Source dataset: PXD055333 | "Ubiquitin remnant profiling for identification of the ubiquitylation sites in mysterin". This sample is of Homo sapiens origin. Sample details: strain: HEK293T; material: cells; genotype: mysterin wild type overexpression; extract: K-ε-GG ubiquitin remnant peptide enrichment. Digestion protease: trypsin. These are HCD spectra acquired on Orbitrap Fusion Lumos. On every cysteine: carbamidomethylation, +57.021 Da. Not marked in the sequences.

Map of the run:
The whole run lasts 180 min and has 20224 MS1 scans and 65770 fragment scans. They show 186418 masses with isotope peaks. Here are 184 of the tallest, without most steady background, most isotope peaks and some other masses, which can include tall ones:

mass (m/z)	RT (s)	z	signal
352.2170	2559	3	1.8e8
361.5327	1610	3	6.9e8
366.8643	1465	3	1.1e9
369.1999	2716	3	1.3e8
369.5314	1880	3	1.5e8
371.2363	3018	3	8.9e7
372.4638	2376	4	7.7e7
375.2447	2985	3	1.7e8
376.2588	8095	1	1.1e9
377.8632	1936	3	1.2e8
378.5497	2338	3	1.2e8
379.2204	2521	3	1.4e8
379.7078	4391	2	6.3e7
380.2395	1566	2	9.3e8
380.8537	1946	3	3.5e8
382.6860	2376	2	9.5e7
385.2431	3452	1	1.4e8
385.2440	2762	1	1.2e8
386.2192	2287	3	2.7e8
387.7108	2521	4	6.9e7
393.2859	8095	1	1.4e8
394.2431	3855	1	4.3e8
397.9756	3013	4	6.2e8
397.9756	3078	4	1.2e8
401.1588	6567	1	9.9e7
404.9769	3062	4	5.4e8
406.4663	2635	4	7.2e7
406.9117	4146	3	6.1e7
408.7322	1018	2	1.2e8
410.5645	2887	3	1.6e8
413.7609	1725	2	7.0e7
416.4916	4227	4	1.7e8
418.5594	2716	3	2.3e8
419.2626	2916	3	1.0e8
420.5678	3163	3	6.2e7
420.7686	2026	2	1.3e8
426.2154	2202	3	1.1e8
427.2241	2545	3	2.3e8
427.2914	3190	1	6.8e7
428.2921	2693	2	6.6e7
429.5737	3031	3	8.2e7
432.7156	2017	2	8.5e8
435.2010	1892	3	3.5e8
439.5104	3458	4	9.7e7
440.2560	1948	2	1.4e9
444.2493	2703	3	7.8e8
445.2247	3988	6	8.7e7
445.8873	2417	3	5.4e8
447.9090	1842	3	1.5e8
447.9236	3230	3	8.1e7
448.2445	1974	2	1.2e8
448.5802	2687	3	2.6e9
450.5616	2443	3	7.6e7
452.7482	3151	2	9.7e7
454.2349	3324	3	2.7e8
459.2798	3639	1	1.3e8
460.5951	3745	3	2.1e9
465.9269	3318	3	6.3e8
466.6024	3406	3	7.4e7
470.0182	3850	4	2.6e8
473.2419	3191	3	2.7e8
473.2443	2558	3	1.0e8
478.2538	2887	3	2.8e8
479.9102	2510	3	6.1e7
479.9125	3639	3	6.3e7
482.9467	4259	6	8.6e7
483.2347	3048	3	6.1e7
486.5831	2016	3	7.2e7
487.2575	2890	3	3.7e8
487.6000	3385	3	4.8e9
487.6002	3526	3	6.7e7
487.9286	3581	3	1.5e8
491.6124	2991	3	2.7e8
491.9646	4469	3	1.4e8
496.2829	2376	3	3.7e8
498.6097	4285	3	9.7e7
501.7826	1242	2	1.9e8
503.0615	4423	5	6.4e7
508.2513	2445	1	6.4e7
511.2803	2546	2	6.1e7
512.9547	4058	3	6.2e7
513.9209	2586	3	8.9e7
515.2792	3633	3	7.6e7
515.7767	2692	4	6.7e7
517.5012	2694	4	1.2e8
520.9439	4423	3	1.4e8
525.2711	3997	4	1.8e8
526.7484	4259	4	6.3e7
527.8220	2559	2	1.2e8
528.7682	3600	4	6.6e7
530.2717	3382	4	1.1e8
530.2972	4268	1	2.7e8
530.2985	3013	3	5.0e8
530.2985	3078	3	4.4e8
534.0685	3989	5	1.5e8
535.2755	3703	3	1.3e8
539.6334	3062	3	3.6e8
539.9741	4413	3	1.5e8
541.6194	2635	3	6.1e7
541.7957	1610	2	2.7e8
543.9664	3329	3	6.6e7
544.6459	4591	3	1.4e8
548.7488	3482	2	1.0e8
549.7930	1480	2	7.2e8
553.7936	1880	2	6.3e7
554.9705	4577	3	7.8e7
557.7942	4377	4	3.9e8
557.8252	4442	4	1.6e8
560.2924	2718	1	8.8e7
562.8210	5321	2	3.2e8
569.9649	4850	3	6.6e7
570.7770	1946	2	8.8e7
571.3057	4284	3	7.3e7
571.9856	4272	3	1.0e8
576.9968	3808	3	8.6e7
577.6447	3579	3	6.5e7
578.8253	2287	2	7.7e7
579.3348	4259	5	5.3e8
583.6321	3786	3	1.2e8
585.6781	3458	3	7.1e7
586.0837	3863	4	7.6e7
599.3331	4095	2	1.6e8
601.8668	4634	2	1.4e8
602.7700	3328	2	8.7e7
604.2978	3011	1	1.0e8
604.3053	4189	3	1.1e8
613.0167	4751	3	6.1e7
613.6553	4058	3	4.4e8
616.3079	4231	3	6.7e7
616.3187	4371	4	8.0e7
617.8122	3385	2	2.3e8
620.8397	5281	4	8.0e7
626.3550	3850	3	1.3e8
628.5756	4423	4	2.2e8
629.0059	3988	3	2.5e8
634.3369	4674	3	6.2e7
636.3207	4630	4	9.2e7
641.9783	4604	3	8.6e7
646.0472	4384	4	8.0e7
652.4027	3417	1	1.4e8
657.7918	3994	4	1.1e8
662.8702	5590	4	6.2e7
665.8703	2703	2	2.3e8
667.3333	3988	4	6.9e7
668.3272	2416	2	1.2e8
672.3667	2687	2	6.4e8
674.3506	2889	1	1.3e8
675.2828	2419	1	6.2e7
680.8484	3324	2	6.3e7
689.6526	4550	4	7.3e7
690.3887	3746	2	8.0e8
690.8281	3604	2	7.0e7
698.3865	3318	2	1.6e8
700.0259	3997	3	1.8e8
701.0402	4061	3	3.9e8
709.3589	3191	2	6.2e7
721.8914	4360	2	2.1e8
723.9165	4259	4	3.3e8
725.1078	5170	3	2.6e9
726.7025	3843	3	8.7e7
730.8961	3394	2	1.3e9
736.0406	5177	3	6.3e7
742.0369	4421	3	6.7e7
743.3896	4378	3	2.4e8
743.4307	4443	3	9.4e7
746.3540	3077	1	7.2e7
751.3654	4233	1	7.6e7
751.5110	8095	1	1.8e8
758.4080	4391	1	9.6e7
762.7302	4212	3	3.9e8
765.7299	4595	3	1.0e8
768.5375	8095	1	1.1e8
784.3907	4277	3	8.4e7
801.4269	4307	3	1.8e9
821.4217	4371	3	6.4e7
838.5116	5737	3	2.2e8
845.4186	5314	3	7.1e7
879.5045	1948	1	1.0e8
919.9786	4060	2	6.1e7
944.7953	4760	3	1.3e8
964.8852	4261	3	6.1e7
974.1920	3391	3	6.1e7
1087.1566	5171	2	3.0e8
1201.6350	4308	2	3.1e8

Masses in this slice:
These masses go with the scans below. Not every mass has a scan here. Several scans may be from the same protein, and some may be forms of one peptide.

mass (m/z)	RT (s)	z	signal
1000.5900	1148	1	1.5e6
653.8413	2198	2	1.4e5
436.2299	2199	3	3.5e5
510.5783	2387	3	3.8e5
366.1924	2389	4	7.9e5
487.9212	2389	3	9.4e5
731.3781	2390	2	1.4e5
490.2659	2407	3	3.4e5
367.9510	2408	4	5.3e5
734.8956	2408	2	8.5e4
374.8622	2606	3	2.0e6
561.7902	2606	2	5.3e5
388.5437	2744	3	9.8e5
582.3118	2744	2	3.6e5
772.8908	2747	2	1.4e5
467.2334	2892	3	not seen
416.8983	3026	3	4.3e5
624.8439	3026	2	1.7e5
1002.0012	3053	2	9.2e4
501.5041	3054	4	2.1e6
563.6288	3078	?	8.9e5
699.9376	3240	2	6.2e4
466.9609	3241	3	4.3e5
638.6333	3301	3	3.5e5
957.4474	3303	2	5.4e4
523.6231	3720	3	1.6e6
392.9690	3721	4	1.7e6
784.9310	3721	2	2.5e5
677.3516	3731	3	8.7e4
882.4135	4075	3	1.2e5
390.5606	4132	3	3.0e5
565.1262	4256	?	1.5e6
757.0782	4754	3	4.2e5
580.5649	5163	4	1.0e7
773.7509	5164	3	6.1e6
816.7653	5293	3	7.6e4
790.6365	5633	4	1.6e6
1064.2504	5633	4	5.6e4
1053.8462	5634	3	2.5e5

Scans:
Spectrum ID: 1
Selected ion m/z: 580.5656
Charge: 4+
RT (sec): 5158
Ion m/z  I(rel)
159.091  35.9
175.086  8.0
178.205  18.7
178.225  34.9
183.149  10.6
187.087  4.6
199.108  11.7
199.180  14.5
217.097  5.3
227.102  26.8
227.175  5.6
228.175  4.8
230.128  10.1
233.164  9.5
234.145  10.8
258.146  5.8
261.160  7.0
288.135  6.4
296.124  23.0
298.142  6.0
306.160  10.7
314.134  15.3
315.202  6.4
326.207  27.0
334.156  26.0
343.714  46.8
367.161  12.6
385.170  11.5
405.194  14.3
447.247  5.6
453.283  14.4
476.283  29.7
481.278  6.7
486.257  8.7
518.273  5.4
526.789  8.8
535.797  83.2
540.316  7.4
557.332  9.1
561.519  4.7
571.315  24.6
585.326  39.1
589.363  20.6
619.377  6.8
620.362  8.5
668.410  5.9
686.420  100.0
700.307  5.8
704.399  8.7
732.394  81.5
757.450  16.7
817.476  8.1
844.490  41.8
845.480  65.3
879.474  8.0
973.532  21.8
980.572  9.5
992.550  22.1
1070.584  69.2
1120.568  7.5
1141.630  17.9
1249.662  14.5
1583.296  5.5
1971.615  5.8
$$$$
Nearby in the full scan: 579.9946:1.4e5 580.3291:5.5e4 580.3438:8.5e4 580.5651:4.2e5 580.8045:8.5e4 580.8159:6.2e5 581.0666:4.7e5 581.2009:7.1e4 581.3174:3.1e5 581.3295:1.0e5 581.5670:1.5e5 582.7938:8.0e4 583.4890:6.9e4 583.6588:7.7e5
Fragment matches: 234.15 y2; 476.28 y3; 589.36 y4; 686.42 y5; 343.71 y5 2+; 844.49 y7; 973.53 y8; 1070.58 y9; 535.80 y9 2+; 1141.63 y10; 571.32 y10 2+; 258.15 b2; 187.09 b3 2+; 486.26 b4; 585.33 b5; 732.39 b6; 845.48 b7; 992.55 b8; 1249.66 b10; 668.41 y5-H2O; 526.79 y9-H2O 2+; 557.33 a5; 704.40 a6; 199.11 internal-PE-CO; 227.10 internal-PE; 233.16 internal-FI-CO; 261.16 internal-FI; 296.12 internal-PES-H2O; 298.14 internal-APE; 306.16 internal-FW-CO; 314.13 internal-PES; 334.16 internal-FW; 385.17 internal-APES; 405.19 internal-FWA; 453.28 internal-PLK[GG]; 518.27 internal-IFWA; 540.32 internal-PLK[GG]S; 159.09 imm. W
Peptide: KEDLVFIFWAPESAPLK[GG]SK
Reliability: 99%
From: Cofilin-1 (CFL1, P23528) (or a close relative)

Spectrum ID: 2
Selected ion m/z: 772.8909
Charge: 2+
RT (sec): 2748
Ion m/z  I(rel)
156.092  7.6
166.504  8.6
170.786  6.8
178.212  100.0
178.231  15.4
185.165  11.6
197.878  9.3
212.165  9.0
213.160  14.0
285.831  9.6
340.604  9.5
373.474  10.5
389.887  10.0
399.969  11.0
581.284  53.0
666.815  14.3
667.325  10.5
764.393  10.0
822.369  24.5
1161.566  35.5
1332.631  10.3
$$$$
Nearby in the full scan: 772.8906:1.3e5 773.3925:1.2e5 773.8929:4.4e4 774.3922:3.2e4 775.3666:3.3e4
Fragment matches: 822.37 y7; 1161.57 y9; 581.28 y9 2+; 1332.63 y11; 666.82 y11 2+; 213.16 b2; 185.17 a2
Peptide: VLGNPK[GG]SDEMNVK
Reliability: 90%
From: Myosin light polypeptide 6 (MYL6, P60660)

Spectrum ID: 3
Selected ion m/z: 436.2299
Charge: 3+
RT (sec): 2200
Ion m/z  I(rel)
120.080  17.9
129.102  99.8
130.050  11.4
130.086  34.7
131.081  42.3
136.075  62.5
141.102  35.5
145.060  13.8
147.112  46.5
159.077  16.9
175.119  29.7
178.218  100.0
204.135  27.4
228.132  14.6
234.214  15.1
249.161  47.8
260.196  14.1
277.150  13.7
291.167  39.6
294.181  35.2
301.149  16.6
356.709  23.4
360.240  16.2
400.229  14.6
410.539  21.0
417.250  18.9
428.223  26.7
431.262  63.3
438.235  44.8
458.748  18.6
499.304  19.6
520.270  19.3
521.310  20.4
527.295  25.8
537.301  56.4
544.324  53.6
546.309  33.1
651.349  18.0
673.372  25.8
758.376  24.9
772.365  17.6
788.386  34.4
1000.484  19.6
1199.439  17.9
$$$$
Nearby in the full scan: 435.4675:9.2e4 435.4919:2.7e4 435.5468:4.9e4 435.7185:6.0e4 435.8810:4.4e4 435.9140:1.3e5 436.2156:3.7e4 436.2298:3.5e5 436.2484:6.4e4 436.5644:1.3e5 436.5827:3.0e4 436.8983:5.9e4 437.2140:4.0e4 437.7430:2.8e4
Fragment matches: 147.11 y1; 260.20 y2; 431.26 y4; 673.37 y6; 788.39 y7; 277.15 b2; 129.10 y1-H2O; 130.09 y1-NH3; 249.16 a2; 136.08 imm. Y
Peptide: LYK[GG]DNQGNLK
Reliability: 99%
From: 17S U2 SnRNP complex component HTATSF1 (HTATSF1, O43719)

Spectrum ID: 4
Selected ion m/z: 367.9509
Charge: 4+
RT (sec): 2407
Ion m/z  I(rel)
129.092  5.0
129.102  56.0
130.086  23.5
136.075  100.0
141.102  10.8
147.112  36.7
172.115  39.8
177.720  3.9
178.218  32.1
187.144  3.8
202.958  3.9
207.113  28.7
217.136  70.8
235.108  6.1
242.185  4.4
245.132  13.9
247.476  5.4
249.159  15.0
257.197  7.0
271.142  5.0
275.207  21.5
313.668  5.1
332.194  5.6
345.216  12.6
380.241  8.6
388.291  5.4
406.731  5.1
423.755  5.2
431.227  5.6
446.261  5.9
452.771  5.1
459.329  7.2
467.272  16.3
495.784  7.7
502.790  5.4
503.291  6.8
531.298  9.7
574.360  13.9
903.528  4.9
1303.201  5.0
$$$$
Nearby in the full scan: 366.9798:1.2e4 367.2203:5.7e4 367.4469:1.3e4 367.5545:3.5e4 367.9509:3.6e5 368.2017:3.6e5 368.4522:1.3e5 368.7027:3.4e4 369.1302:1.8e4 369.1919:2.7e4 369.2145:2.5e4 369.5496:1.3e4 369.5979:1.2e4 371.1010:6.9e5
Fragment matches: 147.11 y1; 275.21 y2; 388.29 y3; 459.33 y4; 574.36 y5; 903.53 y7; 495.78 y8 2+; 531.30 y9 2+; 245.13 b2; 129.10 y1-H2O; 130.09 y1-NH3; 257.20 y2-H2O; 217.14 a2; 207.11 internal-YA-CO; 235.11 internal-YA; 242.19 internal-IK; 136.08 imm. Y
Peptide: MIYASSK[GG]DAIKK
Reliability: 99%
From: Cofilin-1 (CFL1, P23528) (or a close relative)

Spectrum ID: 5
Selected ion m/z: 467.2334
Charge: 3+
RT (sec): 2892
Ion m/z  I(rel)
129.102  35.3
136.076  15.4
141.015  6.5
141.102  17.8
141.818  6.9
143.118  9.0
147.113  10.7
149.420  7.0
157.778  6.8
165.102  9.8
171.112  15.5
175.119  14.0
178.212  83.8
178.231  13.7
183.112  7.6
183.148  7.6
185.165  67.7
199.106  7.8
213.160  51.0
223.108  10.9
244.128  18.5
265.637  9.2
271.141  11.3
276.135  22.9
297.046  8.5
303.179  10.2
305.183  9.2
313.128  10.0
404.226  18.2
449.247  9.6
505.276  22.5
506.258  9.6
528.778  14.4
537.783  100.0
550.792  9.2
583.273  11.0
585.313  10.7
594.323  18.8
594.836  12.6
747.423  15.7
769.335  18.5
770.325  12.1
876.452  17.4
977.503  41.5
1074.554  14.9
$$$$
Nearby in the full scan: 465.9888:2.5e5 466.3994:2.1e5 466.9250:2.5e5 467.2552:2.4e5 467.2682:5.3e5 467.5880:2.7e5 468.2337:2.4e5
Fragment matches: 147.11 y1; 305.18 y3; 583.27 y5; 769.34 y7; 276.14 b2; 129.10 y1-H2O; 136.08 imm. Y
Peptide: FQLK[GG]GEYDASK
Reliability: 90%
From: 17S U2 SnRNP complex component HTATSF1 (HTATSF1, O43719)

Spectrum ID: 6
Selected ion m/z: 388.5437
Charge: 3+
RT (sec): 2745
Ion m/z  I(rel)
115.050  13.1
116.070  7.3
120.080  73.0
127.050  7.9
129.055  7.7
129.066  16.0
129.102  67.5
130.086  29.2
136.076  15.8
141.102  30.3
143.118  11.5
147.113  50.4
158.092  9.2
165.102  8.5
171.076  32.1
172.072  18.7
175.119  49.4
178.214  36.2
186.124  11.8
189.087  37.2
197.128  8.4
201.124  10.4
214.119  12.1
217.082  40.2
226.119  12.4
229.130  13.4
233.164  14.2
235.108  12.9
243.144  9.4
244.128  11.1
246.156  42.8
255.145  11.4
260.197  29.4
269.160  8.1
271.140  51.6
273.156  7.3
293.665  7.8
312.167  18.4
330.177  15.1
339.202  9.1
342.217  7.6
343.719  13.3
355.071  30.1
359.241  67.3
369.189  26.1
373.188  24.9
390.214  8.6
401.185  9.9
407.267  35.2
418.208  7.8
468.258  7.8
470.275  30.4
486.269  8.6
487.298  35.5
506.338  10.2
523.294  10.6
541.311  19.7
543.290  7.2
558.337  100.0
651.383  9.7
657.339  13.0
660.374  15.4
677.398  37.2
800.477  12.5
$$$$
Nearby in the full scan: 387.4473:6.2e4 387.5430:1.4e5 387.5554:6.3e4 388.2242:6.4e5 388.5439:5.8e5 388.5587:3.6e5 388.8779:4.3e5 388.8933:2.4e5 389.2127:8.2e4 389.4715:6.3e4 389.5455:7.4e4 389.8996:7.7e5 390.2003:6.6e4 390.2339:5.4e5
Fragment matches: 175.12 y1; 246.16 y2; 359.24 y3; 487.30 y4; 558.34 y5; 800.48 y6; 217.08 b2; 158.09 y1-NH3; 229.13 y2-NH3; 342.22 y3-NH3; 470.28 y4-NH3; 541.31 y5-NH3; 189.09 a2; 120.08 imm. F
Peptide: TDFK[GG]AQLAR
Reliability: 99%
From: Ribonuclease P protein subunit p20 (POP7, O75817)

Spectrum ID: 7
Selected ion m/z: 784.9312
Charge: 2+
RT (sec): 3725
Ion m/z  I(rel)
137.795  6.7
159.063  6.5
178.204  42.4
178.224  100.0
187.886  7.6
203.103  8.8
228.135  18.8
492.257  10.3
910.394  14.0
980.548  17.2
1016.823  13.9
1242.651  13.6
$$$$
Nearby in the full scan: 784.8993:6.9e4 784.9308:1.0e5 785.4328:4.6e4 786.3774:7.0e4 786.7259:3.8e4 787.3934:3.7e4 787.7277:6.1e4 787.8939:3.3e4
Fragment matches: 980.55 y7; 1242.65 y9; 228.14 b2
Peptide: LNVDFALIHK[GG]ER
Reliability: 90%
From: Ribose-phosphate pyrophosphokinase 1 (PRPS1, P60891) (or a close relative)

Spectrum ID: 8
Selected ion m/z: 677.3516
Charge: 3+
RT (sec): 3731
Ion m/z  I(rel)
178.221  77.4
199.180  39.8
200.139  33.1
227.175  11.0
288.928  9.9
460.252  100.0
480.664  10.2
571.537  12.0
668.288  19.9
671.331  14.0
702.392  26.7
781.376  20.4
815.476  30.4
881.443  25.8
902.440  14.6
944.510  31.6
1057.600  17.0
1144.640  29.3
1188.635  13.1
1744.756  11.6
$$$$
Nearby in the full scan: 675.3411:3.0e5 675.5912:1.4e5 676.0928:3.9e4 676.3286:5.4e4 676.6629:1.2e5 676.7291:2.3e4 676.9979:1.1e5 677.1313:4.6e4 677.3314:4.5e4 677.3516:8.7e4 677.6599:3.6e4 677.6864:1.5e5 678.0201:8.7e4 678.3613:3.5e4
Fragment matches: 460.25 y4; 702.39 y5; 815.48 y6; 944.51 y7; 1057.60 y8; 1144.64 y9; 902.44 y15 2+; 227.18 b2; 199.18 a2
Peptide: ILDATDQESLELK[GG]PTSR
Reliability: 90%
From: Dyslexia-associated protein KIAA0319-like protein (KIAA0319L, Q8IZA0)

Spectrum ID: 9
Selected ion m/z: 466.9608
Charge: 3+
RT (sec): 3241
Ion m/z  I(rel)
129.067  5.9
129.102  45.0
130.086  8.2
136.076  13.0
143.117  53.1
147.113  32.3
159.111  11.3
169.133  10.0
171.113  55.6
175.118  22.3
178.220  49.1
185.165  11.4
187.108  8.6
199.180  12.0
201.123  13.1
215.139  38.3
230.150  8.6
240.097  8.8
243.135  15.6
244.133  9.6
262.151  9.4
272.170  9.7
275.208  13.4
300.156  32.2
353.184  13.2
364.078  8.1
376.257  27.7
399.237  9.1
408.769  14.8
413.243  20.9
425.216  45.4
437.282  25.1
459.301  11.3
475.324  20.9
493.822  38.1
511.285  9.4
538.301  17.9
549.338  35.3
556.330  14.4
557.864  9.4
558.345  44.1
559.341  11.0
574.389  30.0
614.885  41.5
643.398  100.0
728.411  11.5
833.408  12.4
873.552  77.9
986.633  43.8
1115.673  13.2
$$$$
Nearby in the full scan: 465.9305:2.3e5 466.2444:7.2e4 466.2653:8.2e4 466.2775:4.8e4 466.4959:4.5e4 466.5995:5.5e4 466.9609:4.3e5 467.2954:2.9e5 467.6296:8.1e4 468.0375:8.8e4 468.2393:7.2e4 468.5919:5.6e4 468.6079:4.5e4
Fragment matches: 147.11 y1; 275.21 y2; 376.26 y3; 475.32 y4; 574.39 y5; 408.77 y6 2+; 873.55 y7; 437.28 y7 2+; 986.63 y8; 493.82 y8 2+; 1115.67 y9; 558.35 y9 2+; 614.89 y10 2+; 643.40 y11 2+; 171.11 b2; 413.24 b4; 129.10 y1-H2O; 130.09 y1-NH3; 549.34 y9-H2O 2+; 143.12 a2; 201.12 internal-VT; 215.14 internal-LE-CO; 230.15 internal-TK; 243.14 internal-LE; 300.16 internal-GLE; 399.24 internal-GK[GG]V
Peptide: LGLELGK[GG]VVTKK
Reliability: 99%
From: Ribose-phosphate pyrophosphokinase 1 (PRPS1, P60891) (or a close relative)

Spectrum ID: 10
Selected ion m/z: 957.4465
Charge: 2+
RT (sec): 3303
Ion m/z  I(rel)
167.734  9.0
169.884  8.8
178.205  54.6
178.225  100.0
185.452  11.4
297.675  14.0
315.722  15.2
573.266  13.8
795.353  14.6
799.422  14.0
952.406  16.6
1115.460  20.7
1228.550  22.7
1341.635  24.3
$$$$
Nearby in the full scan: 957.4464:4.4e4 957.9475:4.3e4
Fragment matches: 952.41 y8; 1115.46 y9; 1228.55 y10; 1341.64 y11; 573.27 b5; 799.42 b7
Peptide: TGDGK[GG]ILYSQCGDVMR
Reliability: 90%
From: Myosin light polypeptide 6 (MYL6, P60660)

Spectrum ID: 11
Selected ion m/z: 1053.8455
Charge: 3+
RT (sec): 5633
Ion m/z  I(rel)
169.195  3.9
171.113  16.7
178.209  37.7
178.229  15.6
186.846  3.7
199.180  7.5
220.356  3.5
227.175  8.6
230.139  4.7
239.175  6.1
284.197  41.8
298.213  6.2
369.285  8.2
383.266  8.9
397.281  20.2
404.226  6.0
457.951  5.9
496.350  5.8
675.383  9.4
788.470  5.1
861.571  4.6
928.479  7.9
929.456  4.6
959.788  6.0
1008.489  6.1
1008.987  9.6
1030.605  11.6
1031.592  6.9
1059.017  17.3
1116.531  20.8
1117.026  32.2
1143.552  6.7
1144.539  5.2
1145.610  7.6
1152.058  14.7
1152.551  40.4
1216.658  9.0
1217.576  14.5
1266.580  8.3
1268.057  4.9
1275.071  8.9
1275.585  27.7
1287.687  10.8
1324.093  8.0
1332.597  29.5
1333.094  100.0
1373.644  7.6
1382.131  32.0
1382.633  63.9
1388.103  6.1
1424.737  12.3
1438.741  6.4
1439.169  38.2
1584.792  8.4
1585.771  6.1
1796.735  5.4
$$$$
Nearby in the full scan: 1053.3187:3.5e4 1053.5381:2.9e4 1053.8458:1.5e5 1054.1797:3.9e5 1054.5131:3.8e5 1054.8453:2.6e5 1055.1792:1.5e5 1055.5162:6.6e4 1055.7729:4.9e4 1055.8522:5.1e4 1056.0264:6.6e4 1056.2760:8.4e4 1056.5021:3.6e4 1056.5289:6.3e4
Fragment matches: 404.23 y4; 675.38 y7; 788.47 y8; 1030.61 y9; 1145.61 y10; 1216.66 y11; 1287.69 y12; 1424.74 y13; 1584.79 y14; 1008.49 y18 2+; 1059.02 y19 2+; 1116.53 y20 2+; 1152.06 y21 2+; 1217.58 y22 2+; 1275.07 y23 2+; 1332.60 y24 2+; 1382.13 y25 2+; 171.11 b2; 284.20 b3; 397.28 b4; 496.35 b5; 928.48 b9; 1144.54 b11; 1143.55 y21-NH3 2+; 1266.58 y23-NH3 2+; 1324.09 y24-NH3 2+; 369.29 a4; 199.18 internal-IL-CO; 227.18 internal-IL; 298.21 internal-AIL; 1008.99 y18 2+ isotope; 1117.03 y20 2+ isotope; 1382.63 y25 2+ isotope
Peptide: VAILVDDMADTCGTICHAADK[GG]LLSAGATR
Reliability: 99%
From: Ribose-phosphate pyrophosphokinase 1 (PRPS1, P60891)

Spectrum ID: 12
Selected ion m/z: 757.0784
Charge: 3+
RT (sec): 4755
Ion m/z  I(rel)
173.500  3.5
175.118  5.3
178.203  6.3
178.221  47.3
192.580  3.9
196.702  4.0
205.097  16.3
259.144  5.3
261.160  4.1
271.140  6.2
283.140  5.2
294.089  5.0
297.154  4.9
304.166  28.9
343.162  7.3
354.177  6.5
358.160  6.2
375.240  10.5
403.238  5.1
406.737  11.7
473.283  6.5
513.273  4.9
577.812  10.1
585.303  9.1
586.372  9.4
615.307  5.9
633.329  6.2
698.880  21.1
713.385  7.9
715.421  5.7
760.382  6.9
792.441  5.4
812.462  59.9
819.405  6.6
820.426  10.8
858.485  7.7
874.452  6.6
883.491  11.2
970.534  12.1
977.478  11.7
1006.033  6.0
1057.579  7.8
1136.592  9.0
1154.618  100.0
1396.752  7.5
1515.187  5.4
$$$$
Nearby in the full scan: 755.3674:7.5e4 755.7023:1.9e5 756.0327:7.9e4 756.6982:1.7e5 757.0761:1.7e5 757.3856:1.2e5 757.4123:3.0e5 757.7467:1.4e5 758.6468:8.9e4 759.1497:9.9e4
Fragment matches: 175.12 y1; 473.28 y4; 586.37 y5; 715.42 y6; 812.46 y7; 406.74 y7 2+; 883.49 y8; 970.53 y9; 1057.58 y10; 1154.62 y11; 577.81 y11 2+; 1396.75 y12; 698.88 y12 2+; 205.10 b2; 304.17 b3; 403.24 b4; 760.38 b7; 1136.59 y11-H2O; 375.24 a4; 343.16 internal-PSSA; 358.16 internal-LDE
Peptide: FGVVLDEIK[GG]PSSAPELQAVR
Reliability: 99%
From: Coatomer subunit epsilon (COPE, O14579)

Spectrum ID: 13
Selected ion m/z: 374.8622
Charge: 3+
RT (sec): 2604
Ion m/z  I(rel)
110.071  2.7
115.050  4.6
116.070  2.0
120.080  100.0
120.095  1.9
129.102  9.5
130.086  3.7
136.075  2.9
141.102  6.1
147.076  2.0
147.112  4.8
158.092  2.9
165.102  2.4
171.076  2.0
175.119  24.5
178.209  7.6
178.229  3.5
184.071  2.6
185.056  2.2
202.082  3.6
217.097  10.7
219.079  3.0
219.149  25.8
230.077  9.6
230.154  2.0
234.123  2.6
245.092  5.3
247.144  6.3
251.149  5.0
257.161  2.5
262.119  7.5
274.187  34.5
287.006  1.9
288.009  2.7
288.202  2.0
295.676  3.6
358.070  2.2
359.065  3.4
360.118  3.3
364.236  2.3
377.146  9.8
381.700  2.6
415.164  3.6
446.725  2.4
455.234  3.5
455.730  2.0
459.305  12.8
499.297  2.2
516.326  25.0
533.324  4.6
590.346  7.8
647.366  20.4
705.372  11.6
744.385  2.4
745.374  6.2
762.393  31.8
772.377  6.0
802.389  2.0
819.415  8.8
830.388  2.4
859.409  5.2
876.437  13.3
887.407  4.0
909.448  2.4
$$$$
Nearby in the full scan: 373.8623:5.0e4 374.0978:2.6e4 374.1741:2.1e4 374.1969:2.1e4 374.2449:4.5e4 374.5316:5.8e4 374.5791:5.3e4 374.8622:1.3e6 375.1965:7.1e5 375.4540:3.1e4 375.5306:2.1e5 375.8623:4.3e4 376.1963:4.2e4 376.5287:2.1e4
Fragment matches: 175.12 y1; 274.19 y2; 516.33 y3; 647.37 y4; 762.39 y5; 381.70 y5 2+; 876.44 y6; 247.14 b2; 158.09 y1-NH3; 257.16 y2-NH3; 499.30 y3-NH3; 744.39 y5-H2O; 859.41 y6-NH3; 219.15 a2; 202.08 internal-ND-CO; 230.08 internal-ND; 234.12 internal-FN-CO; 262.12 internal-FN; 377.15 internal-FND; 120.08 imm. F
Peptide: VFNDMK[GG]VR
Reliability: 99%
From: Cofilin-1 (CFL1, P23528) (or a close relative)

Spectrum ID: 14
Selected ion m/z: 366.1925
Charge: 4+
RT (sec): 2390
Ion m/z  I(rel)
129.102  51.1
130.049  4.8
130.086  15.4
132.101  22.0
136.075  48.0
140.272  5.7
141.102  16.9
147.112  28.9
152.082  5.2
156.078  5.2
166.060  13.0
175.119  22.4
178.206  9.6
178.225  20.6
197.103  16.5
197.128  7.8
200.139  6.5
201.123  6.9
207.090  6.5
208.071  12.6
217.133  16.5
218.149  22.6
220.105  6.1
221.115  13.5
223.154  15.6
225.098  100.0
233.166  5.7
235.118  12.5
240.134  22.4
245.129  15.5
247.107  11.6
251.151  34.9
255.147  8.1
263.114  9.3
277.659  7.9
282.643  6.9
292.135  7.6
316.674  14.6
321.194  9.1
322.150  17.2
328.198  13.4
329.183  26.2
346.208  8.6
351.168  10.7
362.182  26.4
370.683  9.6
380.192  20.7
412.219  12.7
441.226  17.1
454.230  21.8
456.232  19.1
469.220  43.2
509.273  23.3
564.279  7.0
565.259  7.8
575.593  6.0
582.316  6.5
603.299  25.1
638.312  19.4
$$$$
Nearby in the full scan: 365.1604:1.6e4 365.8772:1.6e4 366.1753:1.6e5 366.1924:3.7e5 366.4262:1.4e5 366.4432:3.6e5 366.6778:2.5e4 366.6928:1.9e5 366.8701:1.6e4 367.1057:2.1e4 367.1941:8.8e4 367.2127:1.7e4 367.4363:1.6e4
Fragment matches: 147.11 y1; 218.15 y2; 346.21 y3; 509.27 y4; 638.31 y5; 225.10 b2; 322.15 b3; 469.22 b4; 129.10 y1-H2O; 130.09 y1-NH3; 200.14 y2-H2O; 201.12 y2-NH3; 328.20 y3-H2O; 329.18 y3-NH3; 207.09 b2-H2O; 197.10 a2; 441.23 a4; 136.08 imm. Y
Peptide: SHPFIK[GG]EYQAK
Reliability: 99%
From: Coatomer subunit epsilon (COPE, O14579)

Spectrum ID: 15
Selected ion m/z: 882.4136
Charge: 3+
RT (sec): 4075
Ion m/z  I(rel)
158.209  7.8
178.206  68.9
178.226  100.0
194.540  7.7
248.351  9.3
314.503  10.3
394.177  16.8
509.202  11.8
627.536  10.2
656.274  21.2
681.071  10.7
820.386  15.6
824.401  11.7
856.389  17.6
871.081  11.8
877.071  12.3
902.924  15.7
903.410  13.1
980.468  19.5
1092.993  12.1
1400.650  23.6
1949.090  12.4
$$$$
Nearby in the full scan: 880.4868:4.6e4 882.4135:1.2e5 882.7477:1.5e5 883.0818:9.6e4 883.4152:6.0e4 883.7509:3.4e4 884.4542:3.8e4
Fragment matches: 394.18 y3; 509.20 y4; 656.27 y5; 856.39 y7; 1400.65 y11; 980.47 y16 2+
Peptide: QSNGEGIGVFQQSSK[GG]QSLFDSCK
Reliability: 90%
From: Solute carrier family 15 member 4 (SLC15A4, Q8N697)

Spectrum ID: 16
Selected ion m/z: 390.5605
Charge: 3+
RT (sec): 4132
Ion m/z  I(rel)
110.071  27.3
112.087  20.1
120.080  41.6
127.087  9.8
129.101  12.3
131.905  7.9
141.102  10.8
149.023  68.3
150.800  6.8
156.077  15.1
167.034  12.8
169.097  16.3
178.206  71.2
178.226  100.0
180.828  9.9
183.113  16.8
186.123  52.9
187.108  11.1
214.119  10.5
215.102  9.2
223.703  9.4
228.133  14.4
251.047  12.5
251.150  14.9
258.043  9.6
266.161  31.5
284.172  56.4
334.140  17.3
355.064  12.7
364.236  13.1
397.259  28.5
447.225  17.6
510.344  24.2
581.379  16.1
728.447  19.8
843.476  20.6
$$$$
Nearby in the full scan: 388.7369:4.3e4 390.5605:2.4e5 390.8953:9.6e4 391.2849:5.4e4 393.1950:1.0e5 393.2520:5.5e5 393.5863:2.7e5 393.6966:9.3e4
Fragment matches: 284.17 y2; 397.26 y3; 510.34 y4; 581.38 y5; 728.45 y6; 843.48 y7; 228.13 b2; 129.10 y1-H2O; 266.16 y2-H2O; 334.14 internal-DFA; 364.24 internal-LIH; 447.23 internal-DFAL; 110.07 imm. H; 120.08 imm. F
Peptide: LNVDFALIHK
Reliability: 99%
From: Ribose-phosphate pyrophosphokinase 1 (PRPS1, P60891) (or a close relative)

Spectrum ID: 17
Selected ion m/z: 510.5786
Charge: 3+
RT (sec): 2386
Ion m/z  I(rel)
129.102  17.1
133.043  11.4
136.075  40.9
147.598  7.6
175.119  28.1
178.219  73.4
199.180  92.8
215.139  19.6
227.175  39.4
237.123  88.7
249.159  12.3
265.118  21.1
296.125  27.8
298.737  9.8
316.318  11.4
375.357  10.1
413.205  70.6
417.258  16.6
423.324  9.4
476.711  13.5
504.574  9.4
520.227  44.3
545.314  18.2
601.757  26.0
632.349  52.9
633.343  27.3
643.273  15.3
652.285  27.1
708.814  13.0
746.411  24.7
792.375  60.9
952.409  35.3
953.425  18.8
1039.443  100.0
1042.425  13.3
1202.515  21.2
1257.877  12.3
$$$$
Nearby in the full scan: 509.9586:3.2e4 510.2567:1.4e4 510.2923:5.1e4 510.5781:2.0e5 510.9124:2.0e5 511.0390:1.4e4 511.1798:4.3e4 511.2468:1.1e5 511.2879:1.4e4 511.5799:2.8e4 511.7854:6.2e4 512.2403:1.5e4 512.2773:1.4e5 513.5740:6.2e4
Fragment matches: 175.12 y1; 417.26 y2; 545.31 y3; 632.35 y4; 792.38 y5; 952.41 y6; 476.71 y6 2+; 1039.44 y7; 520.23 y7 2+; 1202.52 y8; 601.76 y8 2+; 652.29 y9 2+; 708.81 y10 2+; 227.18 b2; 643.27 y9-H2O 2+; 199.18 a2; 504.57 prec-H2O 3+; 215.14 internal-LT; 237.12 internal-TY-CO; 265.12 internal-TY; 133.04 imm. C(cam); 136.08 imm. Y
Peptide: ILTYSCCSQK[GG]R
Reliability: 99%
From: Solute carrier family 15 member 4 (SLC15A4, Q8N697)

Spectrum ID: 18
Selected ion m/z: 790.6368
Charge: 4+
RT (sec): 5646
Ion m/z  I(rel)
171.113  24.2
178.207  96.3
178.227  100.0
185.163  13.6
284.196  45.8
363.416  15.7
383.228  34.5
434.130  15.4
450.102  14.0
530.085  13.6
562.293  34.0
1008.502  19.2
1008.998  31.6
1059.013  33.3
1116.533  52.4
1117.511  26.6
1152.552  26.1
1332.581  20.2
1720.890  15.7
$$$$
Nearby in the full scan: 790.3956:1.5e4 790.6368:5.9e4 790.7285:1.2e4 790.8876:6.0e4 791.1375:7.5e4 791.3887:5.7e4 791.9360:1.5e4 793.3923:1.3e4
The same neutral mass as scan 11, in a different charge state and at about the same time. The peaks in common include scan 11's b2, b3, y18 2+, y19 2+, y20 2+ and y24 2+.
Fragment matches: 562.29 y6; 1008.50 y18 2+; 1059.01 y19 2+; 1116.53 y20 2+; 1332.58 y24 2+; 171.11 b2; 284.20 b3; 434.13 internal-DTCG; 1009.00 y18 2+ isotope
Peptide: VAILVDDMADTCGTICHAADK[GG]LLSAGATR
Reliability: 90%
From: Ribose-phosphate pyrophosphokinase 1 (PRPS1, P60891)

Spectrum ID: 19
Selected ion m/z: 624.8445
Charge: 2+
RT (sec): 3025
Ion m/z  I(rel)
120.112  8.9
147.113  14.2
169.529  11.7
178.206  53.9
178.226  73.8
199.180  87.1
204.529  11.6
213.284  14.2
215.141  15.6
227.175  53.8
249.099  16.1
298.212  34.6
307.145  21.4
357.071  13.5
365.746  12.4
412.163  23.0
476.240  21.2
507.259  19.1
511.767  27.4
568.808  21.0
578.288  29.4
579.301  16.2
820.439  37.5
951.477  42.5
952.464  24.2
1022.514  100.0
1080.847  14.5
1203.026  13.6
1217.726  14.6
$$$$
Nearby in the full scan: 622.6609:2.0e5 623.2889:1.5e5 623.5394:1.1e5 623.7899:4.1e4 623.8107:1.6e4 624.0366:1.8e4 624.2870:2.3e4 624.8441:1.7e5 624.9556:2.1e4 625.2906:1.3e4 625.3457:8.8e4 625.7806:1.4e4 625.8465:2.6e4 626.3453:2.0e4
Fragment matches: 147.11 y1; 307.15 y2; 507.26 y4; 820.44 y6; 951.48 y7; 476.24 y7 2+; 1022.51 y8; 227.18 b2; 298.21 b3; 199.18 a2
Peptide: ILAMK[GG]ASLCK
Reliability: 99%
From: Mediator of RNA polymerase II transcription subunit 16 (MED16, Q9Y2X0)

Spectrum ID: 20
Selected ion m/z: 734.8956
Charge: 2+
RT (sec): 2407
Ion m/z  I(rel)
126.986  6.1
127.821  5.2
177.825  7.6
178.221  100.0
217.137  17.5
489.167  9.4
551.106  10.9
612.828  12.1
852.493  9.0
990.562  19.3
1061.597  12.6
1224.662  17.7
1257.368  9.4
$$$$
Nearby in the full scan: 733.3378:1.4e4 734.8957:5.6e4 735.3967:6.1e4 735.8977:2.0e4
Fragment matches: 990.56 y8; 1061.60 y9; 1224.66 y10; 612.83 y10 2+; 217.14 a2
Peptide: MIYASSKDAIK[GG]K
Reliability: 45%
Other candidates: MIYASSK[GG]DAIKK [30%]; MIYASSKDAIKK[GG] [10%]
Localization is not certain.
From: Cofilin-1 (CFL1, P23528) (or a close relative)

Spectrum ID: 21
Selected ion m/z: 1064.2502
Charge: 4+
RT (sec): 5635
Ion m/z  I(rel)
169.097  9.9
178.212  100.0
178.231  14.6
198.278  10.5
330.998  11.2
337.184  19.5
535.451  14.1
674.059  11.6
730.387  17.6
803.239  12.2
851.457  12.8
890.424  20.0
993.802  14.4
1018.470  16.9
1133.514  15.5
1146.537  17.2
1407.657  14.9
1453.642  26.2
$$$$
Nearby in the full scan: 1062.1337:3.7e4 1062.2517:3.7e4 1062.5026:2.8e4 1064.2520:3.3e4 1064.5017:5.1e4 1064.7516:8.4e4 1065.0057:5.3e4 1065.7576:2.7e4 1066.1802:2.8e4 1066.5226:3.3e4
Fragment matches: 730.39 y6; 890.42 y7; 1018.47 y8; 1146.54 y9; 1453.64 y12; 169.10 b2; 337.18 b4; 1133.51 b14
Peptide: APPAPGPASGGSGEVDELFDVK[GG]NAFYIGSYQQCINEAQR
Reliability: 60%
From: Coatomer subunit epsilon (COPE, O14579), if the peptide is right

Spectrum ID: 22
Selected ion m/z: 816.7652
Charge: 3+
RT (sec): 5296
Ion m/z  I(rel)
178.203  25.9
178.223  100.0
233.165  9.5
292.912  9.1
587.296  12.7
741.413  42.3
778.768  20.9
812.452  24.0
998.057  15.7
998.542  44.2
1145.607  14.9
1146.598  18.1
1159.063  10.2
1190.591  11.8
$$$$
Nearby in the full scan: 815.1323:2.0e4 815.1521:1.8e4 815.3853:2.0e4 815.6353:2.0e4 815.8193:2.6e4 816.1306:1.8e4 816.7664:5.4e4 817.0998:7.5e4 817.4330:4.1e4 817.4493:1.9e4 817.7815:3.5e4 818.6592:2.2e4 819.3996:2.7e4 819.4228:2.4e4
Fragment matches: 741.41 y7; 812.45 y8; 998.54 y9; 1145.61 y10; 1190.59 b9; 587.30 b9-NH3 2+
Peptide: ESKK[GG]EDLVFIFWAPESAPLK
Reliability: 45%
Other candidates: ESK[GG]KEDLVFIFWAPESAPLK [45%]
Localization is not certain.
From: Cofilin-1 (CFL1, P23528) (or a close relative)

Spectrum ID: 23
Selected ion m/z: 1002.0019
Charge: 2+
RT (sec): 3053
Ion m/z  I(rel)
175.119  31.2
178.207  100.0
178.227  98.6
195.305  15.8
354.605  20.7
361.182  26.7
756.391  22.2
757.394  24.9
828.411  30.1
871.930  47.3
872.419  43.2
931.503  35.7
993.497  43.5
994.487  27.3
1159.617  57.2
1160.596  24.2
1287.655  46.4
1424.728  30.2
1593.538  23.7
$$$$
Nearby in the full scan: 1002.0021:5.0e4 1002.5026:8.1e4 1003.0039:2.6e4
Fragment matches: 175.12 y1; 361.18 y3; 931.50 y7; 1159.62 y9; 1287.66 y10; 1424.73 y11; 756.39 y12 2+; 828.41 y14 2+; 871.93 y15 2+; 993.50 prec-NH3 2+
Peptide: IFSGSSHQDLSQK[GG]IADR
Reliability: 99%
From: Ribose-phosphate pyrophosphokinase 1 (PRPS1, P60891) (or a close relative)

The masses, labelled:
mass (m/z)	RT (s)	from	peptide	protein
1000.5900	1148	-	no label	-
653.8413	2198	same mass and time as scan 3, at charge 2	LYK[GG]DNQGNLK	HTATSF1
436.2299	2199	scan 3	LYK[GG]DNQGNLK	HTATSF1
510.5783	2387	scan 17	ILTYSCCSQK[GG]R	SLC15A4
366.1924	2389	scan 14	SHPFIK[GG]EYQAK	COPE
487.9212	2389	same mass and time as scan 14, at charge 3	SHPFIK[GG]EYQAK	COPE
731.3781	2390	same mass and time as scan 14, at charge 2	SHPFIK[GG]EYQAK	COPE
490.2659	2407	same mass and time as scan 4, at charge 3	MIYASSK[GG]DAIKK	CFL1 (or a close relative)
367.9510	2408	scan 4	MIYASSK[GG]DAIKK	CFL1 (or a close relative)
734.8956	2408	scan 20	MIYASSKDAIK[GG]K (site uncertain)	CFL1 (or a close relative)
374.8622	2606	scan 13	VFNDMK[GG]VR	CFL1 (or a close relative)
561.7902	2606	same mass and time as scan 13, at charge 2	VFNDMK[GG]VR	CFL1 (or a close relative)
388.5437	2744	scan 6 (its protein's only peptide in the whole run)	TDFK[GG]AQLAR	POP7 (rests on one peptide)
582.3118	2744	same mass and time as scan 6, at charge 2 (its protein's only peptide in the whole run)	TDFK[GG]AQLAR	POP7 (rests on one peptide)
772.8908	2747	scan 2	VLGNPK[GG]SDEMNVK	MYL6
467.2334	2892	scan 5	FQLK[GG]GEYDASK	HTATSF1
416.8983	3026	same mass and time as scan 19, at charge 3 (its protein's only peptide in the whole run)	ILAMK[GG]ASLCK	MED16 (rests on one peptide)
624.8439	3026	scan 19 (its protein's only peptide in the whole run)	ILAMK[GG]ASLCK	MED16 (rests on one peptide)
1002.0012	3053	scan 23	IFSGSSHQDLSQK[GG]IADR	PRPS1 (or a close relative)
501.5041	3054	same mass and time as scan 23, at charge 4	IFSGSSHQDLSQK[GG]IADR	PRPS1 (or a close relative)
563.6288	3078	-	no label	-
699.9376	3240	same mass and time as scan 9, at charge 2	LGLELGK[GG]VVTKK	PRPS1 (or a close relative)
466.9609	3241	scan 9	LGLELGK[GG]VVTKK	PRPS1 (or a close relative)
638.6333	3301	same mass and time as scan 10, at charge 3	TGDGK[GG]ILYSQCGDVMR	MYL6
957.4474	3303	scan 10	TGDGK[GG]ILYSQCGDVMR	MYL6
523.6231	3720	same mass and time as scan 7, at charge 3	LNVDFALIHK[GG]ER	PRPS1 (or a close relative)
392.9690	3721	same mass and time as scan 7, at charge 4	LNVDFALIHK[GG]ER	PRPS1 (or a close relative)
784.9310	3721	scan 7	LNVDFALIHK[GG]ER	PRPS1 (or a close relative)
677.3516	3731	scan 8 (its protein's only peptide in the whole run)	ILDATDQESLELK[GG]PTSR	KIAA0319L (rests on one peptide)
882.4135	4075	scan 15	QSNGEGIGVFQQSSK[GG]QSLFDSCK	SLC15A4
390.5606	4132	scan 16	LNVDFALIHK	PRPS1 (or a close relative)
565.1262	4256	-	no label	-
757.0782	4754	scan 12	FGVVLDEIK[GG]PSSAPELQAVR	COPE
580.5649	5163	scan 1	KEDLVFIFWAPESAPLK[GG]SK	CFL1 (or a close relative)
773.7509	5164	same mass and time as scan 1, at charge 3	KEDLVFIFWAPESAPLK[GG]SK	CFL1 (or a close relative)
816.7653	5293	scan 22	ESKK[GG]EDLVFIFWAPESAPLK (site uncertain)	CFL1 (or a close relative)
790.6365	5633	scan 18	VAILVDDMADTCGTICHAADK[GG]LLSAGATR	PRPS1
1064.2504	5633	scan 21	APPAPGPASGGSGEVDELFDVK[GG]NAFYIGSYQQCINEAQR (uncertain)	COPE, if the peptide is right
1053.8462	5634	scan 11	VAILVDDMADTCGTICHAADK[GG]LLSAGATR	PRPS1

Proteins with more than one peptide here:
- Scans 1, 4, 13, 20 and 22: 4 peptides of Cofilin-1 (CFL1, P23528). These scans cover residues 14-21 and 93-126 of its 166 residues. Each could also come from a close relative.
- Scans 2 and 10: 2 peptides of Myosin light polypeptide 6 (MYL6, P60660). These scans cover residues 22-37 and 51-63 of its 151 residues.
- Scans 3 and 5: 2 peptides of 17S U2 SnRNP complex component HTATSF1 (HTATSF1, O43719). These scans cover residues 172-181 and 218-228 of its 755 residues.
- Scans 7, 9, 11, 16, 18 and 23: 5 peptides of Ribose-phosphate pyrophosphokinase 1 (PRPS1, P60891). These scans cover residues 6-34, 185-196 and 215-243 of its 318 residues. 4 of the peptides could also come from a close relative.
- Scans 12 and 14: 2 peptides of Coatomer subunit epsilon (COPE, O14579). These scans cover residues 66-85 and 283-293 of its 308 residues. Scan 21 may belong here too.
- Scans 15 and 17: 2 peptides of Solute carrier family 15 member 4 (SLC15A4, Q8N697). These scans cover residues 263-273 and 278-300 of its 577 residues.